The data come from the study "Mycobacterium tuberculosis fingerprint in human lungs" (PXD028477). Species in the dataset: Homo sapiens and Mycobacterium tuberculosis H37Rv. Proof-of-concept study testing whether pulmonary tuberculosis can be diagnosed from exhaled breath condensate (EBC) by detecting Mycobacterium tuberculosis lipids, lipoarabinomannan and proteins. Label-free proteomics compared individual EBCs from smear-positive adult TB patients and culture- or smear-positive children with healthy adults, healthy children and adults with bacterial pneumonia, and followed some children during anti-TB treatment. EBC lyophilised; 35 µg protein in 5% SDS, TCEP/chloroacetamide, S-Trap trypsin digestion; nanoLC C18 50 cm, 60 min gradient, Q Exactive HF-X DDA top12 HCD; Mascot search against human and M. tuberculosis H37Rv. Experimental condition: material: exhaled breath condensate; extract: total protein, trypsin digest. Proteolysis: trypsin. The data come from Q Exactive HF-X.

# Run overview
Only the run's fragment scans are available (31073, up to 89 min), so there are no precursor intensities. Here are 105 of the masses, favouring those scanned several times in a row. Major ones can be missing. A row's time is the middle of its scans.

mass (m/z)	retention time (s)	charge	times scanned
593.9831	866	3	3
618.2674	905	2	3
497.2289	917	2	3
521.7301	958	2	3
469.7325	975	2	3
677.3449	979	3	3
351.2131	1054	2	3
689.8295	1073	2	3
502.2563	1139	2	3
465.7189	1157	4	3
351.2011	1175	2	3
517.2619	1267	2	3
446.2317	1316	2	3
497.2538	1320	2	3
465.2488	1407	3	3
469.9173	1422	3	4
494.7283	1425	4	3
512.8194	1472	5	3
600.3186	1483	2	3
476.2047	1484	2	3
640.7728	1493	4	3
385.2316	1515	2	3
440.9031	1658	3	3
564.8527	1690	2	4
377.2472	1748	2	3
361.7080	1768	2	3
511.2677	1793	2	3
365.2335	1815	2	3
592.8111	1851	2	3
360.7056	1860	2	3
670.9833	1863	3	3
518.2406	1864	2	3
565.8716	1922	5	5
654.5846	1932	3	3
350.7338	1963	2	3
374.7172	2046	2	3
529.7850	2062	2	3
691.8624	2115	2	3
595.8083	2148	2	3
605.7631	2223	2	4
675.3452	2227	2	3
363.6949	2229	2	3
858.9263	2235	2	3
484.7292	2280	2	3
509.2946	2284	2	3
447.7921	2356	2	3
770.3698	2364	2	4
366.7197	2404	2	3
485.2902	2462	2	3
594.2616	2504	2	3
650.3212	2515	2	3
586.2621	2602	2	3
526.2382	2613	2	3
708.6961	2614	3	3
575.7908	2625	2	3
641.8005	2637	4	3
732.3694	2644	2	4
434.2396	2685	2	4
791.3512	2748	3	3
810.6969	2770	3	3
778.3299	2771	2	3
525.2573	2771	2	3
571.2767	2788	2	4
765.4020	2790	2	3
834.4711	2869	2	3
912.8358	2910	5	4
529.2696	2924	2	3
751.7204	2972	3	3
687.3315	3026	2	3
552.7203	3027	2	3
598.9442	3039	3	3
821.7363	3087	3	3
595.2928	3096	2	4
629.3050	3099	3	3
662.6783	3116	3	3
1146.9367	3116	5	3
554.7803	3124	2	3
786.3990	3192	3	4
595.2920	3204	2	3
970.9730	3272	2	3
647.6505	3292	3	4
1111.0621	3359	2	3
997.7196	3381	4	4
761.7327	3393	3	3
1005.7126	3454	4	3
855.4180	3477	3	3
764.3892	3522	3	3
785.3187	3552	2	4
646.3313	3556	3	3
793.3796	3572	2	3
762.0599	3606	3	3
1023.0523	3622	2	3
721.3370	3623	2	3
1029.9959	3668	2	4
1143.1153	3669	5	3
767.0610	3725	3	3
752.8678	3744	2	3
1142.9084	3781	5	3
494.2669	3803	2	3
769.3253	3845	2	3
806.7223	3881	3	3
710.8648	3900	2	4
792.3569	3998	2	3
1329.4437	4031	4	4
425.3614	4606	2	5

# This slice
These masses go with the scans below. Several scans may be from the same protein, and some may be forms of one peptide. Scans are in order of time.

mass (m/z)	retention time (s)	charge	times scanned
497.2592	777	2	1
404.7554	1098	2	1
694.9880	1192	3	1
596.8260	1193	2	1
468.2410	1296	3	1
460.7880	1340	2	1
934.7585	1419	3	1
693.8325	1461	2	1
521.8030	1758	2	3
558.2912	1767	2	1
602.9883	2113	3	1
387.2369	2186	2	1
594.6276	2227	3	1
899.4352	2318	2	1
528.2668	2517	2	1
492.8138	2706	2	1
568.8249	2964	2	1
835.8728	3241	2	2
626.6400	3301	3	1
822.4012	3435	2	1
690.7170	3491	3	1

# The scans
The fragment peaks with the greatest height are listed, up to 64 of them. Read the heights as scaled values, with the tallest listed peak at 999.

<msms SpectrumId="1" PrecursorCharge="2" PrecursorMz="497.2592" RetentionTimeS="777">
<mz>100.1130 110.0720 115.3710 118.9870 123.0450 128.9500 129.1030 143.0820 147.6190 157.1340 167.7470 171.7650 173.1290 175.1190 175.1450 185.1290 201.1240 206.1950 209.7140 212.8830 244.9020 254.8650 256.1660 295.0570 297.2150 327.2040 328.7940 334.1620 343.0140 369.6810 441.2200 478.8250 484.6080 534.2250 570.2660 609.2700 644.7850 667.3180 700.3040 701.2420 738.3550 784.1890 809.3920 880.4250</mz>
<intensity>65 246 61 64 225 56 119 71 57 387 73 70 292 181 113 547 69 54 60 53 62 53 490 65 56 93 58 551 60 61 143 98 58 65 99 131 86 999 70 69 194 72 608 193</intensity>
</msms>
Peptide: LAAAPEHER, near certain
Fragment assignments: y1 175.1190 | y3 441.2200 | y4 570.2660 | y5 667.3180 | y5^2 334.1620 | y6 738.3550 | y6^2 369.6810 | y7 809.3920 | y8 880.4250 | b2 185.1290 | b3 256.1660 | b4 327.2040 | a2 157.1340 | internal AA 143.0820 | Imm-H 110.0720

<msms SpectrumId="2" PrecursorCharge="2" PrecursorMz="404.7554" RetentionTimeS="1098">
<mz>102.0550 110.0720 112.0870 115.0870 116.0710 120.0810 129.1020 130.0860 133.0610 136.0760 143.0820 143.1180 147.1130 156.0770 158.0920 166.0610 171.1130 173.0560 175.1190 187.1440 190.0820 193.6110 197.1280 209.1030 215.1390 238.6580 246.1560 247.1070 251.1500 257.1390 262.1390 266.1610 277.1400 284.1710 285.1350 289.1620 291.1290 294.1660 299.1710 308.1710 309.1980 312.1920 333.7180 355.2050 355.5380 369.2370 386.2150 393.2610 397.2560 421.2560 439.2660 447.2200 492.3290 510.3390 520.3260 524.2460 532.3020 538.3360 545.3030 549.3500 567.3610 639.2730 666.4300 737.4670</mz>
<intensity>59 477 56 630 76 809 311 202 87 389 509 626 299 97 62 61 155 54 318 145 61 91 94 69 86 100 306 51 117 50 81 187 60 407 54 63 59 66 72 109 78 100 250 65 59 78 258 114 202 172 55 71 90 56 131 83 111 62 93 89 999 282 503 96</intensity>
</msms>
Peptide: AAVGILHK, near certain
Fragment assignments: y1 147.1130 | y2 284.1710 | y3 397.2560 | y4 510.3390 | y5 567.3610 | y6 666.4300 | y6^2 333.7180 | y7 737.4670 | y7^2 369.2370 | b2 143.0820 | b4 299.1710 | y1-18 129.1020 | y1-17 130.0860 | y2-18 266.1610 | y4-18 492.3290 | a2 115.0870 | internal AV-28 143.1180 | internal AV 171.1130 | internal LH 251.1500 | internal GILH 421.2560 | Imm-H 110.0720

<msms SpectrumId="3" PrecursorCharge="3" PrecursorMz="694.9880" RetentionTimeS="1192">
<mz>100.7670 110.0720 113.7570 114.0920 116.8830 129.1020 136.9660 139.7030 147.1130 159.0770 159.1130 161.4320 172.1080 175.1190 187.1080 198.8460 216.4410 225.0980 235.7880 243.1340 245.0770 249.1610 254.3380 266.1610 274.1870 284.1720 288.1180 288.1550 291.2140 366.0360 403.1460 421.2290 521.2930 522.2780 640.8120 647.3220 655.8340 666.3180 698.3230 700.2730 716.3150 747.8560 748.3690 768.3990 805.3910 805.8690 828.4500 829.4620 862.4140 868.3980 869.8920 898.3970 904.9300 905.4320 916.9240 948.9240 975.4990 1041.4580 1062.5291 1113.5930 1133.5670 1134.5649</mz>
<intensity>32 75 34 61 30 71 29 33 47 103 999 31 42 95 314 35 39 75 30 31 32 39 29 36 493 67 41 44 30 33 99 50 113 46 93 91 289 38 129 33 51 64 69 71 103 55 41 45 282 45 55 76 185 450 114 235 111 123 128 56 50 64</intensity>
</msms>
Peptide: SVTGEDVDM[+15.9949]ASLGGPETHHK, near certain
Fragment assignments: y1 147.1130 | y2 284.1720 | y3 421.2290 | y4 522.2780 | y6 748.3690 | y7 805.3910 | y8 862.4140 | y9 975.4990 | y10 1062.5291 | y11 1133.5670 | y12^2 640.8120 | y13^2 698.3230 | y14^2 747.8560 | y16^2 869.8920 | y17^2 898.3970 | y18^2 948.9240 | b2 187.1080 | b3 288.1550 | y1-18 129.1020 | y2-18 266.1610 | y13-64^2 666.3180 | y18-64^2 916.9240 | a2 159.1130 | internal TG 159.0770 | internal ED 245.0770 | internal TGE 288.1180 | internal TGED 403.1460 | Imm-H 110.0720 | y11 isotope 1134.5649

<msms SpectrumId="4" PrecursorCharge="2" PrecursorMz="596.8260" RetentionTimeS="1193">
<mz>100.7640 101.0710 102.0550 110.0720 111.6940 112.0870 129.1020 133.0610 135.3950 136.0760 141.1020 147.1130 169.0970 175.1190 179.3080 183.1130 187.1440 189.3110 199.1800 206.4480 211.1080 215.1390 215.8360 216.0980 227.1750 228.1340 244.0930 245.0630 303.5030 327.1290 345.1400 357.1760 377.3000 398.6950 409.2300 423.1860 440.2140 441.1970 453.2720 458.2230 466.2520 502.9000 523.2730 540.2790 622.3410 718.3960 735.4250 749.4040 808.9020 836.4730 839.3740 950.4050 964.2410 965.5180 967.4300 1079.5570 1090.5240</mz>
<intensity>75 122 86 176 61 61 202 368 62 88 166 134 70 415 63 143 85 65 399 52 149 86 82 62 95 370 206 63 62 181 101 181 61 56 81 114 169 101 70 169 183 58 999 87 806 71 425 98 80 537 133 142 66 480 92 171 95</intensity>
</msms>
Peptide: INETLVGGPHR, near certain
Fragment assignments: y1 175.1190 | y3 409.2300 | y4 466.2520 | y5 523.2730 | y6 622.3410 | y7 735.4250 | y8 836.4730 | y9 965.5180 | y10 1079.5570 | y10^2 540.2790 | b2 228.1340 | b3 357.1760 | b4 458.2230 | y7-17 718.3960 | b2-17 211.1080 | b4-18 440.2140 | b4-17 441.1970 | internal TL-28 187.1440 | internal TL 215.1390 | internal NE-28 216.0980 | internal NE 244.0930 | internal NET-18 327.1290 | internal NET 345.1400 | Imm-E 102.0550 | Imm-H 110.0720 | Imm-R-17 112.0870

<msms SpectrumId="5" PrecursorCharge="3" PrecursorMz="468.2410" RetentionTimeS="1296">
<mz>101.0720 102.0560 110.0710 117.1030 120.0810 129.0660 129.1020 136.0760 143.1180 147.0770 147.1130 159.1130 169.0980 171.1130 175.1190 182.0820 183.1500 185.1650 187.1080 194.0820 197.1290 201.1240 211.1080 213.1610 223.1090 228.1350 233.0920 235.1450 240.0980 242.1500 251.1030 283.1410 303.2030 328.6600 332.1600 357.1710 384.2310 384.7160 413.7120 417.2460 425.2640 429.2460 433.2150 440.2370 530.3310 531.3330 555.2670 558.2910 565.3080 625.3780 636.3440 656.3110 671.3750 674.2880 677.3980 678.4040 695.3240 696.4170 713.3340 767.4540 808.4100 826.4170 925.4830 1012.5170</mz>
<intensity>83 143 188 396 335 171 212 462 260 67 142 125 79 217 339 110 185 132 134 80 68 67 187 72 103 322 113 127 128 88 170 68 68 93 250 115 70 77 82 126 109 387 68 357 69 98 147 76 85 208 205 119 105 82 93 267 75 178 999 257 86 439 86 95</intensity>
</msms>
Peptide: VQYSVIGTDGHAR, near certain
Fragment assignments: y1 175.1190 | y4 440.2370 | y5 555.2670 | y6 656.3110 | y6^2 328.6600 | y7 713.3340 | y7^2 357.1710 | y8 826.4170 | y8^2 413.7120 | y9 925.4830 | y10 1012.5170 | b2 228.1350 | y7-18 695.3240 | y8-18 808.4100 | b2-17 211.1080 | Imm-Q 101.0720 | Imm-H 110.0710 | Imm-Y 136.0760
Probable second peptide in the scan: ALHSVGAPLEPGQK, 3+, precursor 468.59. Ions: y1 147.1130 | y4 429.2460 | y5 558.2910 | b6 565.3080 | b7 636.3440 | y6 671.3750

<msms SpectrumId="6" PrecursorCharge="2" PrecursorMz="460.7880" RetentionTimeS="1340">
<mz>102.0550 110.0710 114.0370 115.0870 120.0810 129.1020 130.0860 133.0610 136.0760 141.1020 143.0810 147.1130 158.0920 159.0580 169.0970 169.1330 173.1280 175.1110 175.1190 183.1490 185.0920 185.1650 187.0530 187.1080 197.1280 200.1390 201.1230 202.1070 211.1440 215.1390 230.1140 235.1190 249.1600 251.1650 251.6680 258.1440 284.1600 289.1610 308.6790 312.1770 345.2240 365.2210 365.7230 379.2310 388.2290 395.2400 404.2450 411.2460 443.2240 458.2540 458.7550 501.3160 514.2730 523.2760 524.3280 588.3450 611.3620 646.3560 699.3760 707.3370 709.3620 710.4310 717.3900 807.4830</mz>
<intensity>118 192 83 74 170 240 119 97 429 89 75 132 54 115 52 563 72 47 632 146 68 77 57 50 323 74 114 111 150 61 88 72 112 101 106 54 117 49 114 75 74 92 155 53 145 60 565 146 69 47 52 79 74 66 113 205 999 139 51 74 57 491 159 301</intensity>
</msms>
Peptide: IPVSIVHR, near certain
Fragment assignments: y1 175.1190 | y2 312.1770 | y3 411.2460 | y4 524.3280 | y5 611.3620 | y6 710.4310 | y7 807.4830 | y7^2 404.2450 | b2 211.1440 | y1-17 158.0920 | y7-18^2 395.2400 | b4-18 379.2310 | a2 183.1490 | internal VS-18 169.0970 | internal PV-28 169.1330 | internal SI-28 173.1280 | internal VS 187.1080 | internal PV 197.1280 | internal SI 201.1230 | internal PVS 284.1600 | Imm-H 110.0710

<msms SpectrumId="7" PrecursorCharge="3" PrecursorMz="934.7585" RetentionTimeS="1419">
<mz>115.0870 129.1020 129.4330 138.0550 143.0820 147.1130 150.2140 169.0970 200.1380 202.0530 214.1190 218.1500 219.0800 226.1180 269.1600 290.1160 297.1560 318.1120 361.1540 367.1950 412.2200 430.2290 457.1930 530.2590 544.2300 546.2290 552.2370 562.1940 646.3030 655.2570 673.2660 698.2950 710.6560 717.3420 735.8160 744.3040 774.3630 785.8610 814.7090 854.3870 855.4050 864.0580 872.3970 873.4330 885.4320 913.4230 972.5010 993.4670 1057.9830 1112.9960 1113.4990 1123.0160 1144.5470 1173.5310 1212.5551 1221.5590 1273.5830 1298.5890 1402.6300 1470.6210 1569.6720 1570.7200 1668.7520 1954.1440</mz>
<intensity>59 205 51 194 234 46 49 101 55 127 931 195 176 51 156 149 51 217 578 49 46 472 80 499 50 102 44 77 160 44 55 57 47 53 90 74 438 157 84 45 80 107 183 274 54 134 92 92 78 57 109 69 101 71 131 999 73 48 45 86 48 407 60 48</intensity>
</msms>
Peptide: AAAM[+15.9949]PTEESEAKPAEEGDVVGASEPDAK, near certain
Fragment assignments: y1 147.1130 | y2 218.1500 | y4 430.2290 | y6 646.3030 | y7 717.3420 | y8 774.3630 | y9 873.4330 | y10 972.5010 | y12 1144.5470 | y13 1273.5830 | y14 1402.6300 | y16 1570.7200 | y16^2 785.8610 | y18^2 885.4320 | y20^2 993.4670 | y21^2 1057.9830 | y24^2 1221.5590 | b2 143.0820 | b3 214.1190 | b4 361.1540 | y1-18 129.1020 | y2-18 200.1380 | y4-18 412.2200 | y24-18^2 1212.5551 | b4-64 297.1560 | b23-18^2 1113.4990 | a2 115.0870 | parent-64^3 913.4230 | internal PA 169.0970 | internal AM[+15.9949] 219.0800 | internal AAM[+15.9949] 290.1160 | internal PTEE 457.1930 | internal PTEESE 673.2660

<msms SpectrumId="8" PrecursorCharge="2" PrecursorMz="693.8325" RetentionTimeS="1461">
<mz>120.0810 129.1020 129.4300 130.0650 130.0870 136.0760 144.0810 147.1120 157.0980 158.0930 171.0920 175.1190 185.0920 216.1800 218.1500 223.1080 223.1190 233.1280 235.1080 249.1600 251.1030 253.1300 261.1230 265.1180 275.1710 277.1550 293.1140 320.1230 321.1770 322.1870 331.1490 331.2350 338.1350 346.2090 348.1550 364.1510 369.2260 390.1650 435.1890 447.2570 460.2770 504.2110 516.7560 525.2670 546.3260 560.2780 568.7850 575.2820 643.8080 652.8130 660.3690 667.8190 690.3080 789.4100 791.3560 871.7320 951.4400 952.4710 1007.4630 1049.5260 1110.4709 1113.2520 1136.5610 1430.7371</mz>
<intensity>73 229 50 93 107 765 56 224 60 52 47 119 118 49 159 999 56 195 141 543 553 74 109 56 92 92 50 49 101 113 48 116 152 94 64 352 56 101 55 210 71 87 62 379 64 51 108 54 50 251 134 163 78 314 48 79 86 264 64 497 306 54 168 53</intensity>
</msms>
Peptide: SYSPYENVTAQK, near certain
Fragment assignments: y1 147.1120 | y2 275.1710 | y3 346.2090 | y4 447.2570 | y5 546.3260 | y6 660.3690 | y7 789.4100 | y8 952.4710 | y9 1049.5260 | y9^2 525.2670 | y10 1136.5610 | y10^2 568.7850 | b2 251.1030 | b3 338.1350 | b4 435.1890 | y1-18 129.1020 | y1-17 130.0870 | y9-17^2 516.7560 | b3-18 320.1230 | a2 223.1080 | internal SP-28 157.0980 | internal SP 185.0920 | internal PY-28 233.1280 | internal PY 261.1230 | internal YE-28 265.1180 | internal YE 293.1140 | internal YSP 348.1550 | internal PYE 390.1650 | internal PYEN 504.2110 | Imm-Y 136.0760

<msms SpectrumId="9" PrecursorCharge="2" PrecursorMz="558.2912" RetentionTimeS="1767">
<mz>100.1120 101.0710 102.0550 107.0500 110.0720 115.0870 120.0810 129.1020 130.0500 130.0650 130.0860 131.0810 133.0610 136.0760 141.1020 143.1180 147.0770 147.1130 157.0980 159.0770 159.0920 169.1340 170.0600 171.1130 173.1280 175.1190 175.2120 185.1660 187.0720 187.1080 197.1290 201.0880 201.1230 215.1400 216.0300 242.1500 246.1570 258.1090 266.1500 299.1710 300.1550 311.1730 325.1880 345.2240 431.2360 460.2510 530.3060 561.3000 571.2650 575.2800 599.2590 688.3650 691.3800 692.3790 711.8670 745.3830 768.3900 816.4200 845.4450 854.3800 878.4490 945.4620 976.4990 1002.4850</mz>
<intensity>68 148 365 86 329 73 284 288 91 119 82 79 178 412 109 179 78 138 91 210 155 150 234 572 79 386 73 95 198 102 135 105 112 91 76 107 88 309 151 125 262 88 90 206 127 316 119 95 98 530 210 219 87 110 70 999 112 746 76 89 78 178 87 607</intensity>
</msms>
Peptide: LGEAGLDDVAR, near certain
Fragment assignments: y1 175.1190 | y2 246.1570 | y3 345.2240 | y4 460.2510 | y5 575.2800 | y6 688.3650 | y7 745.3830 | y8 816.4200 | y9 945.4620 | y10 1002.4850 | b2 171.1130 | b3 300.1550 | a2 143.1180 | internal GE-28 159.0770 | internal GE 187.0720 | internal EA 201.0880 | internal AGL 242.1500 | internal GEA 258.1090 | Imm-E 102.0550

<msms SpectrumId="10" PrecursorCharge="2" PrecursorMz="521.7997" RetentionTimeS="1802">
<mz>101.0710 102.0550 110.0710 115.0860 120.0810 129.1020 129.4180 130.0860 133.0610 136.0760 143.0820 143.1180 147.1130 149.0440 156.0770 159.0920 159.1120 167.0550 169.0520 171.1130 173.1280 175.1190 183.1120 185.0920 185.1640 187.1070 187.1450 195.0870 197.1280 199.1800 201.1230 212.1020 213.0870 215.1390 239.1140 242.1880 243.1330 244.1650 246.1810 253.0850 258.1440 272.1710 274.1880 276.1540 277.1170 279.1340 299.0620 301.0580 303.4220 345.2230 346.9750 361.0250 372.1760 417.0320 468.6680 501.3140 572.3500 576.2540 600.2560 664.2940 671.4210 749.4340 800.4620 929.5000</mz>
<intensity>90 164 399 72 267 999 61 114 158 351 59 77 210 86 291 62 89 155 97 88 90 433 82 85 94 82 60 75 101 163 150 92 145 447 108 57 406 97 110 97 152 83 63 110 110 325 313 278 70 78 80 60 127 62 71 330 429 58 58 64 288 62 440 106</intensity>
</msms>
Peptide: LEEVAGVAVR, near certain
Fragment assignments: y1 175.1190 | y2 274.1880 | y3 345.2230 | y5 501.3140 | y6 572.3500 | y7 671.4210 | y8 800.4620 | y9 929.5000 | b2 243.1330 | b3 372.1760 | a2 215.1390 | Imm-E 102.0550

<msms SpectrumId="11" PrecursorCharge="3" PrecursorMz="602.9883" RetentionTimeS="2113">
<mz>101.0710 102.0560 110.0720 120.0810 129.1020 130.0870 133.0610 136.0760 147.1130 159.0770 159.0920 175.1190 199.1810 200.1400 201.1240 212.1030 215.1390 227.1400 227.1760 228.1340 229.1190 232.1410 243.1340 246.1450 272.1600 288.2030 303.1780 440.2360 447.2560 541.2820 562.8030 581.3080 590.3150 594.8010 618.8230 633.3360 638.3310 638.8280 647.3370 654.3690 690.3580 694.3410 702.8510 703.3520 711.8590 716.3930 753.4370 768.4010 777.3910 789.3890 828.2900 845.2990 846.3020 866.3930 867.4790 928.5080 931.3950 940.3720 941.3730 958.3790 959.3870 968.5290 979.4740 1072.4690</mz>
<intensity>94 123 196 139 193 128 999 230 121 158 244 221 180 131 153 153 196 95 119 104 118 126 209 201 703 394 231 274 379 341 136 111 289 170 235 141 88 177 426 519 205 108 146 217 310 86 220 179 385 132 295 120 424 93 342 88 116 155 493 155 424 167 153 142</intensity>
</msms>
Peptide: TGIIEGGPNTNVLTHAGR, near certain
Fragment assignments: y1 175.1190 | y2 232.1410 | y3 303.1780 | y4 440.2360 | y5 541.2820 | y6 654.3690 | y7 753.4370 | y8 867.4790 | y9 968.5290 | y11^2 590.3150 | y12^2 618.8230 | y13^2 647.3370 | y14^2 711.8590 | y15^2 768.4010 | b2 159.0770 | b3 272.1600 | y11-18^2 581.3080 | y13-18^2 638.3310 | y13-17^2 638.8280 | y14-18^2 702.8510 | y14-17^2 703.3520 | internal GGP 212.1030 | Imm-E 102.0560 | Imm-H 110.0720

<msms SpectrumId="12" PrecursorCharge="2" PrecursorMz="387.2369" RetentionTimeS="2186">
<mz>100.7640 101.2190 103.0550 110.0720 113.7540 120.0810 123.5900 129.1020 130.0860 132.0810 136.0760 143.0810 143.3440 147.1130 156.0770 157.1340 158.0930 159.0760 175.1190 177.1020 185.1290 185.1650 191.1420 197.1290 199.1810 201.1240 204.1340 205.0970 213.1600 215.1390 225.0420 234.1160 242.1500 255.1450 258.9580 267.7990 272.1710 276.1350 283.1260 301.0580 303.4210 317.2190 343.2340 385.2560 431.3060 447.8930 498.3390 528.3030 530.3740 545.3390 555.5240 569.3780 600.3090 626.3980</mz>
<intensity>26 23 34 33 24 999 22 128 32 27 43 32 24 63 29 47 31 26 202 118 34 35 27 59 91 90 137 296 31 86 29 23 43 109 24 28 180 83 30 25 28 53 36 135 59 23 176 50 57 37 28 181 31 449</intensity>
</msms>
Peptide: FGALIPR, near certain
Fragment assignments: y1 175.1190 | y2 272.1710 | y3 385.2560 | y4 498.3390 | y5 569.3780 | y6 626.3980 | b2 205.0970 | b3 276.1350 | y1-17 158.0930 | y2-17 255.1450 | a2 177.1020 | internal AL-28 157.1340 | internal AL 185.1290 | internal GAL 242.1500 | Imm-F 120.0810

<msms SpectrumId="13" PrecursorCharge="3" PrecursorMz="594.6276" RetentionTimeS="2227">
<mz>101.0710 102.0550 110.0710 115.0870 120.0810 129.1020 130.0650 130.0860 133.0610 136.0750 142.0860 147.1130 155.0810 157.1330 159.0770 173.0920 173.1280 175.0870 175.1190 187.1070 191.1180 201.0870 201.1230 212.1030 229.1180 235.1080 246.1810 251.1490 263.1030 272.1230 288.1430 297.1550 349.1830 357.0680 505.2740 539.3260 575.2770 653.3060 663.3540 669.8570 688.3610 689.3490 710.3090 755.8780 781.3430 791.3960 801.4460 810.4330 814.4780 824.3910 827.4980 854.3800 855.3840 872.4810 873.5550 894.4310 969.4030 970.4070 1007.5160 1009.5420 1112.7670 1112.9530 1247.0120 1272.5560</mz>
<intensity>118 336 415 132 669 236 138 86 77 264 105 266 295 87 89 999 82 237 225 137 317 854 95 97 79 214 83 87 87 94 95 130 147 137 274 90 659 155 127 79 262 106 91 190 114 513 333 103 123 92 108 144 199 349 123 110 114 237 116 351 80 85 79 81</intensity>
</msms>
Peptide: AEAGDTDIHALLPESSR, near certain
Fragment assignments: y1 175.1190 | y3 349.1830 | y5 575.2770 | y5^2 288.1430 | y6 688.3610 | y7 801.4460 | y8 872.4810 | y9 1009.5420 | y9^2 505.2740 | y12^2 669.8570 | y14^2 755.8780 | y15^2 791.3960 | b2 201.0870 | b3 272.1230 | a2 173.0920 | internal DI-28 201.1230 | internal DI 229.1180 | internal IH 251.1490 | Imm-E 102.0550 | Imm-H 110.0710

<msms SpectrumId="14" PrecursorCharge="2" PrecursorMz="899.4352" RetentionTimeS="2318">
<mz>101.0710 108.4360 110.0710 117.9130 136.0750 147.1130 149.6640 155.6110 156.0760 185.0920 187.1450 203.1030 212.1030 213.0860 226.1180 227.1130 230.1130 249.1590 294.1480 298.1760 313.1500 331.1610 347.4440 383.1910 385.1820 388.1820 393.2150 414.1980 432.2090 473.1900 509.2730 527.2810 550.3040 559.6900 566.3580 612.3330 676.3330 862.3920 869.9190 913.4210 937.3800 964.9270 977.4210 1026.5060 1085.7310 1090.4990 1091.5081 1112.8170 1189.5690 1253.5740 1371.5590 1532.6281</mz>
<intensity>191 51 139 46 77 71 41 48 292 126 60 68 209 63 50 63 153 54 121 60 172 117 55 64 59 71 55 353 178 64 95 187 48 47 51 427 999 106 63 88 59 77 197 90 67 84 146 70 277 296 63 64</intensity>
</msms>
Peptide: TTQTIYIDADPGEVM[+15.9949]K, near certain
Fragment assignments: y1 147.1130 | y2 294.1480 | y3 393.2150 | y6 676.3330 | y8 862.3920 | y9 977.4210 | y10 1090.4990 | y11 1253.5740 | b2 203.1030 | b3 331.1610 | b4 432.2090 | y6-64 612.3330 | y9-64 913.4210 | y10-64 1026.5060 | y11-64 1189.5690 | b2-18 185.0920 | b3-18 313.1500 | b4-18 414.1980 | b5-18 527.2810 | internal TQ-18 212.1030 | internal DP 213.0860 | internal TQ 230.1130 | internal PGEV 383.1910 | Imm-Q 101.0710 | Imm-Y 136.0750

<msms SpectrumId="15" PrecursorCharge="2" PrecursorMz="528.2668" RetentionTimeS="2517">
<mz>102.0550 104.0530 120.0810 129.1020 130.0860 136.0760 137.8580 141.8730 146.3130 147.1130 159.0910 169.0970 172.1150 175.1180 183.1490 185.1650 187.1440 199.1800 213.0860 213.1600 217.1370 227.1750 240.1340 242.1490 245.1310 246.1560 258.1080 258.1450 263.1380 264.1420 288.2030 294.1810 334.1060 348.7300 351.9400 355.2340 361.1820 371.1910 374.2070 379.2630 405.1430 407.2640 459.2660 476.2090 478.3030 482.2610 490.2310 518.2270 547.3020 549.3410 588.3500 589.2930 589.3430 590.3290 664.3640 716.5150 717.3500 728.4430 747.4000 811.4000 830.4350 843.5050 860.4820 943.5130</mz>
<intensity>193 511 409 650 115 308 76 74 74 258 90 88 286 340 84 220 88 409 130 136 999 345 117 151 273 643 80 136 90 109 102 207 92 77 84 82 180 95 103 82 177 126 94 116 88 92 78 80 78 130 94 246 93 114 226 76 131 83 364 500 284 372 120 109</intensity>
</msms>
Peptide: MLM[+15.9949]DAAIFK, near certain
Fragment assignments: y1 147.1130 | y2 294.1810 | y3 407.2640 | y4 478.3030 | y5 549.3410 | y6 664.3640 | y7 811.4000 | b2 245.1310 | y1-18 129.1020 | y1-17 130.0860 | y7-64 747.4000 | y8-64 860.4820 | a2 217.1370 | internal DAA 258.1080 | internal M[+15.9949]DA 334.1060 | internal DAAI 371.1910 | internal M[+15.9949]DAA 405.1430 | Imm-M 104.0530 | Imm-F 120.0810

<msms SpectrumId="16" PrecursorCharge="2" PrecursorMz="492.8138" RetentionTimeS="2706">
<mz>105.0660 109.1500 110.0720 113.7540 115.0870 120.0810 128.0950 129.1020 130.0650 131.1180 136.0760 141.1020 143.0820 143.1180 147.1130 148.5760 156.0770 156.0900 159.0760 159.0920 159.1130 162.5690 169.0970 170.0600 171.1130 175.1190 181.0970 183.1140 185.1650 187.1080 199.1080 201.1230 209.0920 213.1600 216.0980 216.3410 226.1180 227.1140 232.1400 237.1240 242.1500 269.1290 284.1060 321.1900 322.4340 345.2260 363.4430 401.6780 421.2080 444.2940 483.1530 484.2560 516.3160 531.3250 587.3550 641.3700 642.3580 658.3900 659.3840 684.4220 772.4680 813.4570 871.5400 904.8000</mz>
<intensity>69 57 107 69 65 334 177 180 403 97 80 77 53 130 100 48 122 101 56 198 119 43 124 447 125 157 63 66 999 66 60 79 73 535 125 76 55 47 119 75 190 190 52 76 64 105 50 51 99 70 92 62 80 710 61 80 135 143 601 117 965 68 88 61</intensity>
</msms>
Peptide: LVIQSVLGR, near certain
Fragment assignments: y1 175.1190 | y2 232.1400 | y3 345.2260 | y4 444.2940 | y5 531.3250 | y6 659.3840 | y7 772.4680 | y8 871.5400 | b2 213.1600 | y6-18 641.3700 | y6-17 642.3580 | y6-18^2 321.1900 | a2 185.1650 | internal LG-28 143.1180 | internal SV-28 159.1130 | internal SV-18 169.0970 | internal LG 171.1130 | internal SV 187.1080 | internal QS 216.0980 | internal IQ 242.1500

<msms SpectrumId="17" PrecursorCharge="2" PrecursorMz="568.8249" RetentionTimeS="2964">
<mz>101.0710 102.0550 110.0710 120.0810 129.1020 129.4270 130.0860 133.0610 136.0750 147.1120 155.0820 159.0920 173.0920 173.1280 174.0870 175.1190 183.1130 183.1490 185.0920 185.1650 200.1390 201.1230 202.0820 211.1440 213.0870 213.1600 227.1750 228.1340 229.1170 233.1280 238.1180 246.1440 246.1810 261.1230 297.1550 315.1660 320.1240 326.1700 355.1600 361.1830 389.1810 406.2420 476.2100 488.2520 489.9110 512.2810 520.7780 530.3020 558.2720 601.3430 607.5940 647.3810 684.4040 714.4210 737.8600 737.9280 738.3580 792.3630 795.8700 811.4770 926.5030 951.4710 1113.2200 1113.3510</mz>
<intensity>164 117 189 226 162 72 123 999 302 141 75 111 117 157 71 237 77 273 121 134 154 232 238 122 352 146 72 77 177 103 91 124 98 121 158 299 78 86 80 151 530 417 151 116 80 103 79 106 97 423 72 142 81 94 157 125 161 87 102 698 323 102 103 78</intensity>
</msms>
Peptide: IPDPIAALGNR, near certain
Fragment assignments: y1 175.1190 | y5 530.3020 | y6 601.3430 | y7 714.4210 | y8 811.4770 | y8^2 406.2420 | y9 926.5030 | y10^2 512.2810 | b2 211.1440 | b3 326.1700 | a2 183.1490

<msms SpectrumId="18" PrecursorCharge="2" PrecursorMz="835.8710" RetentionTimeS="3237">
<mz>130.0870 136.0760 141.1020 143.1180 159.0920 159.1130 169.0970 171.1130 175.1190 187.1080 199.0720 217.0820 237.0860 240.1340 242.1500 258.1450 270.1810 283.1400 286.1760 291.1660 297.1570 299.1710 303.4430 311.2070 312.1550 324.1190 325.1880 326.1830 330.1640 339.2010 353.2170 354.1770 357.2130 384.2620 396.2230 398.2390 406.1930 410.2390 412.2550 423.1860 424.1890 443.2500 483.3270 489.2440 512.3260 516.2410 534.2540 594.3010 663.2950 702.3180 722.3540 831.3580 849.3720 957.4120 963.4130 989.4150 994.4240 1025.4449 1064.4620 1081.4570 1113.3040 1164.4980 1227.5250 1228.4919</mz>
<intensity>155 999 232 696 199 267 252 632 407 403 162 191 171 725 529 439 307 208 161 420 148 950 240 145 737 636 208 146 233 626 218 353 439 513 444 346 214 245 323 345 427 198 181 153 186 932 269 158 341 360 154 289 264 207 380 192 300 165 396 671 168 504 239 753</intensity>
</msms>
Peptide: DTLIM[+15.9949]SYEWPEDR, near certain
Fragment assignments: y1 175.1190 | y4 516.2410 | y5 702.3180 | y6 831.3580 | y7 994.4240 | y8 1081.4570 | y9 1228.4919 | b2 217.0820 | b3 330.1640 | b4 443.2500 | y9-64 1164.4980 | b2-18 199.0720 | b3-18 312.1550 | Imm-Y 136.0760 | Imm-W 159.0920
Probable second peptide in the scan: GISVVAPAGGAYSM[+15.9949]YTNWEQDGSK, 3+, precursor 835.39. Ions: b2 171.1130 | b3 258.1450 | y3 291.1660 | b4 357.2130 | y4 406.1930 | y5 534.2540 | y6 663.2950 | y7 849.3720 | y8 963.4130 | y9 1064.4620 | y10 1227.5250

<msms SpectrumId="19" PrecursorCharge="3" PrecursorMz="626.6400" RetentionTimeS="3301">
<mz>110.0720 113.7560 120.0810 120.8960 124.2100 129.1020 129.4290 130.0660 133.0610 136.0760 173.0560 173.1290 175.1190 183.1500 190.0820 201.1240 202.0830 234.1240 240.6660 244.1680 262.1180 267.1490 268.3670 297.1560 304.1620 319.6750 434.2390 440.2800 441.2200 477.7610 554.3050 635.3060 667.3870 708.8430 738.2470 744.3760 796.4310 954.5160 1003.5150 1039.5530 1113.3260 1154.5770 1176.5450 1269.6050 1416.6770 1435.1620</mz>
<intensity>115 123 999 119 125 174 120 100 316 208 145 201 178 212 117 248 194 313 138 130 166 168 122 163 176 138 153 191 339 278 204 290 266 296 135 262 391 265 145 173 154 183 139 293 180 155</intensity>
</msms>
Peptide: LSNFFDDGSVELLHER, near certain
Fragment assignments: y1 175.1190 | y2 304.1620 | y3 441.2200 | y4 554.3050 | y5 667.3870 | y6 796.4310 | y9 1039.5530 | y10 1154.5770 | y11 1269.6050 | y11^2 635.3060 | y12 1416.6770 | y12^2 708.8430 | b2 201.1240 | b3-18 297.1560 | a2 173.1290 | internal DG 173.0560 | internal SN 202.0830 | internal NF-28 234.1240 | internal NF 262.1180 | Imm-H 110.0720 | Imm-F 120.0810

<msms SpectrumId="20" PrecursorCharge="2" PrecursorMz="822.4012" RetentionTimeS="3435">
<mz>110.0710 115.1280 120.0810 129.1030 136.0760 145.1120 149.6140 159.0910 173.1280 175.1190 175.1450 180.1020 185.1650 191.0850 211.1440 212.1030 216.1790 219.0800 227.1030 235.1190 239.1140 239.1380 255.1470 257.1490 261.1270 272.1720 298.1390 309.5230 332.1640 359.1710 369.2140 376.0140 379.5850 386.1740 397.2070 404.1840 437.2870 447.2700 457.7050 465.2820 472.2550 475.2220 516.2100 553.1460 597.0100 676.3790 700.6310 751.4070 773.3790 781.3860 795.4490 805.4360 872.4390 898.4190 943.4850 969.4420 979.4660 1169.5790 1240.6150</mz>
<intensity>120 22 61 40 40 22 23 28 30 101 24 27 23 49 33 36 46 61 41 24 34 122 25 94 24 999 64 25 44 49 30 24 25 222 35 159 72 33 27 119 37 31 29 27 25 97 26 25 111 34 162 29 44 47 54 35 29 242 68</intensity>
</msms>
Peptide: [+42.0106]-TIM[+15.9949]APEAVGESLDPR, near certain
Fragment assignments: y1 175.1190 | y2 272.1720 | y7 773.3790 | y8 872.4390 | y9 943.4850 | y11 1169.5790 | y12 1240.6150 | b2 257.1490 | b3 404.1840 | b4 475.2220 | y2-17 255.1470 | b2-18 239.1380 | b3-18 386.1740 | internal M[+15.9949]A-28 191.0850 | internal M[+15.9949]A 219.0800 | internal PE 227.1030 | internal IM[+15.9949] 261.1270 | internal APE 298.1390 | internal IM[+15.9949]A 332.1640 | internal PEAV 397.2070

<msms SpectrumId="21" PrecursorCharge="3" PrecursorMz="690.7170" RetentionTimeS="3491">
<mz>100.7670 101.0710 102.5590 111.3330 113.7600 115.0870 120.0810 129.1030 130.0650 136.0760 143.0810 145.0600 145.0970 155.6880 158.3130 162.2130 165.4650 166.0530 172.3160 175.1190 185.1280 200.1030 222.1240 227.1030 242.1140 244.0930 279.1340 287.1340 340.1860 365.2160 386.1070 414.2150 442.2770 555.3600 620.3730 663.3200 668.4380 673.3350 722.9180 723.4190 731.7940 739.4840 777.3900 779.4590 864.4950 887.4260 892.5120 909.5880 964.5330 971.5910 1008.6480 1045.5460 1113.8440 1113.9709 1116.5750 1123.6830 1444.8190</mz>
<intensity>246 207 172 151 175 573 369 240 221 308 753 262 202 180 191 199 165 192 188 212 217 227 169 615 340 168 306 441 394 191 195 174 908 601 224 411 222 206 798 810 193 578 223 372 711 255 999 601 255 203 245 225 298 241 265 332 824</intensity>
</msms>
Peptide: AAGSPEIPSHDVGLAILGPLR, near certain
Fragment assignments: y1 175.1190 | y4 442.2770 | y5 555.3600 | y6 668.4380 | y7 739.4840 | y9 909.5880 | y10 1008.6480 | y11 1123.6830 | y14 1444.8190 | y14^2 722.9180 | y15^2 779.4590 | y17^2 892.5120 | y19^2 964.5330 | b2 143.0810 | b3 200.1030 | b4 287.1340 | a2 115.0870 | internal GS 145.0600 | internal LA 185.1280 | internal PE 227.1030 | internal GSP 242.1140 | internal PEI 340.1860 | y14^2 isotope 723.4190

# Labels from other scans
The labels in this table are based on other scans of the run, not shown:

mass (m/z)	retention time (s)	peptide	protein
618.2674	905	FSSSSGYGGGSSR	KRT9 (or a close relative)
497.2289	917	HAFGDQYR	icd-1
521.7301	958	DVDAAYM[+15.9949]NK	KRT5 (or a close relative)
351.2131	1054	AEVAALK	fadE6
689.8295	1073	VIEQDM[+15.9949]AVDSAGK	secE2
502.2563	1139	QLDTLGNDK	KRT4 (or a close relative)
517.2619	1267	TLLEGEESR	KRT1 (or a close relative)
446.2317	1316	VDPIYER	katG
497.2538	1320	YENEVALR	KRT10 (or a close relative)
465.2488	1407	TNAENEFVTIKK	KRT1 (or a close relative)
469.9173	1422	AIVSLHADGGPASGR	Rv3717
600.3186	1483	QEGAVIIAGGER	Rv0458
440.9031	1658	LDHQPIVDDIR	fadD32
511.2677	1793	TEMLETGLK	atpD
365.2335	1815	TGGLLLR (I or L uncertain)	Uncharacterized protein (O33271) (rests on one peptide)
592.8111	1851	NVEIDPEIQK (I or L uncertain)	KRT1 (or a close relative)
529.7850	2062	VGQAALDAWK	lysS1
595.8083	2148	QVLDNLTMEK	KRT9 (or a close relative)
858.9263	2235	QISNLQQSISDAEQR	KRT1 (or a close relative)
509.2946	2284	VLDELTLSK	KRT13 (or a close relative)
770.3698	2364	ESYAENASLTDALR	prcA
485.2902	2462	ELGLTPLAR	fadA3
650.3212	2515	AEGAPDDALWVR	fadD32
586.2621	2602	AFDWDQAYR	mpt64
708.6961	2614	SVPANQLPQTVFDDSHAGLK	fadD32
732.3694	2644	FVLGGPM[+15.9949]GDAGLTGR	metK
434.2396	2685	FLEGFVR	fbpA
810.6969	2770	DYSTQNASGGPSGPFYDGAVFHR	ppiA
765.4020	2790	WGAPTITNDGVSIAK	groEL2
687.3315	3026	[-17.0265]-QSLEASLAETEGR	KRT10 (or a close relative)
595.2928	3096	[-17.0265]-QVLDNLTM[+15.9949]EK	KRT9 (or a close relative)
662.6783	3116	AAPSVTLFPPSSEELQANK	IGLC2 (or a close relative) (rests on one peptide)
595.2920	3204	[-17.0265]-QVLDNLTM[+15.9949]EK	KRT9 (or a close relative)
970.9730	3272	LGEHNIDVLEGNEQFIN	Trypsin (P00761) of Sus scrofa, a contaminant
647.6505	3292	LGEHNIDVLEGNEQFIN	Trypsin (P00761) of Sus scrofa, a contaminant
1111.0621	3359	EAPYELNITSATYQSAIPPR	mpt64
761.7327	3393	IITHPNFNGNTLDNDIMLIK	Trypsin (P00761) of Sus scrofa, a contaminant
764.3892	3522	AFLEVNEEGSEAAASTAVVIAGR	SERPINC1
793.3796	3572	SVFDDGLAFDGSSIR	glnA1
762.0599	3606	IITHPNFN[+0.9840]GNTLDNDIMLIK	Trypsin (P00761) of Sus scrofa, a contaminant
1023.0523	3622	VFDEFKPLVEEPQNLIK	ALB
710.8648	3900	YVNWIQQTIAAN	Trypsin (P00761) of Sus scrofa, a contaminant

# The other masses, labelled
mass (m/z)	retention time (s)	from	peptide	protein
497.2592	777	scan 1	LAAAPEHER	accD6
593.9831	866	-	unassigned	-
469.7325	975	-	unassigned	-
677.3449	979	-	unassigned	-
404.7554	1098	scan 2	AAVGILHK	accD6
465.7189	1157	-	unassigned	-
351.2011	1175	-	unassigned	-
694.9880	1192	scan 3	SVTGEDVDM[+15.9949]ASLGGPETHHK	accD6
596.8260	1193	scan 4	INETLVGGPHR	Rv0654
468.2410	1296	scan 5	VQYSVIGTDGHAR	Rv0654
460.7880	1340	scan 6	IPVSIVHR	ptrBb
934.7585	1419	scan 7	AAAM[+15.9949]PTEESEAKPAEEGDVVGASEPDAK	rplQ
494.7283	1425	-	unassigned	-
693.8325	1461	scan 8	SYSPYENVTAQK	ptrBb
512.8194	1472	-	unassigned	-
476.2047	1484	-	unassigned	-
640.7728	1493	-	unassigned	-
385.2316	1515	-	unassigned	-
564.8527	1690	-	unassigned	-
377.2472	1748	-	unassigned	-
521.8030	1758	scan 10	LEEVAGVAVR	nrdZ
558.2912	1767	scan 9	LGEAGLDDVAR	nrdZ
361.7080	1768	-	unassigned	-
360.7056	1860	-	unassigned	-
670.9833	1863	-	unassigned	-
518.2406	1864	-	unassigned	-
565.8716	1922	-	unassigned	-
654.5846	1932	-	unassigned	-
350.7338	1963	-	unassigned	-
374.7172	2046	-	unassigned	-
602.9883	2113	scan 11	TGIIEGGPNTNVLTHAGR	Rv0654
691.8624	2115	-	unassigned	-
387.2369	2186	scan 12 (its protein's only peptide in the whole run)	FGALIPR	epiB (rests on one peptide)
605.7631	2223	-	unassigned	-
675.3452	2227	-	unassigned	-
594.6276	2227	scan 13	AEAGDTDIHALLPESSR	accD6
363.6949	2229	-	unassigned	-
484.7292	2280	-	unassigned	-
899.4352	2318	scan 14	TTQTIYIDADPGEVM[+15.9949]K	TB16.3
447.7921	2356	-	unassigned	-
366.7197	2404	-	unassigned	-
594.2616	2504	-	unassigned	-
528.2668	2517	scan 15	MLM[+15.9949]DAAIFK	TB16.3
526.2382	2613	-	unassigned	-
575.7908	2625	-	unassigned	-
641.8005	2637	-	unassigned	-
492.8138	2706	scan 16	LVIQSVLGR	Rv0654
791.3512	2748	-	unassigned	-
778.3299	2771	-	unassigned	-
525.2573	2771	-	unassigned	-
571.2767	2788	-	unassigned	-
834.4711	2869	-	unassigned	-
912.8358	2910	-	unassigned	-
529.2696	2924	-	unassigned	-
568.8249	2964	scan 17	IPDPIAALGNR	Rv0654
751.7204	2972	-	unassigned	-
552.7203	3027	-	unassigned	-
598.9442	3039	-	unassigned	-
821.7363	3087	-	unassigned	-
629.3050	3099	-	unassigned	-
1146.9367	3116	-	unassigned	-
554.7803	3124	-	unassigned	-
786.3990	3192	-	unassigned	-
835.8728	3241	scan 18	DTLIM[+15.9949]SYEWPEDR	TB16.3
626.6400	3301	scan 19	LSNFFDDGSVELLHER	accD6
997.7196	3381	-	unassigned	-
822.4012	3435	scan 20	[+42.0106]-TIM[+15.9949]APEAVGESLDPR	accD6
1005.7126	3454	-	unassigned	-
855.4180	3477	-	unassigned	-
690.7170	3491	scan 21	AAGSPEIPSHDVGLAILGPLR	nrdR
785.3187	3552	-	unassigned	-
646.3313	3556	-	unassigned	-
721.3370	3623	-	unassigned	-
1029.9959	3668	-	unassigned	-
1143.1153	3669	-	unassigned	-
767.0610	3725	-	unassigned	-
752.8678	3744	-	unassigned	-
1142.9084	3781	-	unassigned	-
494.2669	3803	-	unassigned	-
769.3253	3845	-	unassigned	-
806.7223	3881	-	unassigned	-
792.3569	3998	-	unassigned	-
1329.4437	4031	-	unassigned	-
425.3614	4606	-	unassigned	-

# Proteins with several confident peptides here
- Scans 1, 2, 3, 13, 19 and 20: 6 peptides of Biotin-dependent acetyl-/propionyl-coenzyme A carboxylase beta6 subunit (accD6, P9WQH5, Mycobacterium tuberculosis). These scans cover residues 2-16, 22-37, 167-186, 223-239, 396-403 and 406-414 of its 473 residues.
- Scans 4, 5, 11, 16 and 17: 5 peptides of Carotenoid cleavage oxygenase (Rv0654, P9WPR5, Mycobacterium tuberculosis). These scans cover residues 108-125, 185-197, 249-257, 260-270 and 382-392 of its 501 residues.
- Scans 6 and 8: 2 peptides of Probable protease II PtrBb [second part] (Oligopeptidase B) (ptrBb, P71834, Mycobacterium tuberculosis). These scans cover residues 287-294 and 451-462 of its 552 residues.
- Scans 9 and 10: 2 peptides of Vitamin B12-dependent ribonucleoside-diphosphate reductase (nrdZ, P9WH77, Mycobacterium tuberculosis). These scans cover residues 86-96 and 423-432 of its 706 residues.
- Scans 14, 15 and 18: 3 peptides of Conserved protein TB16.3 (TB16.3, O53519, Mycobacterium tuberculosis). These scans cover residues 5-20 and 54-75 of its 144 residues.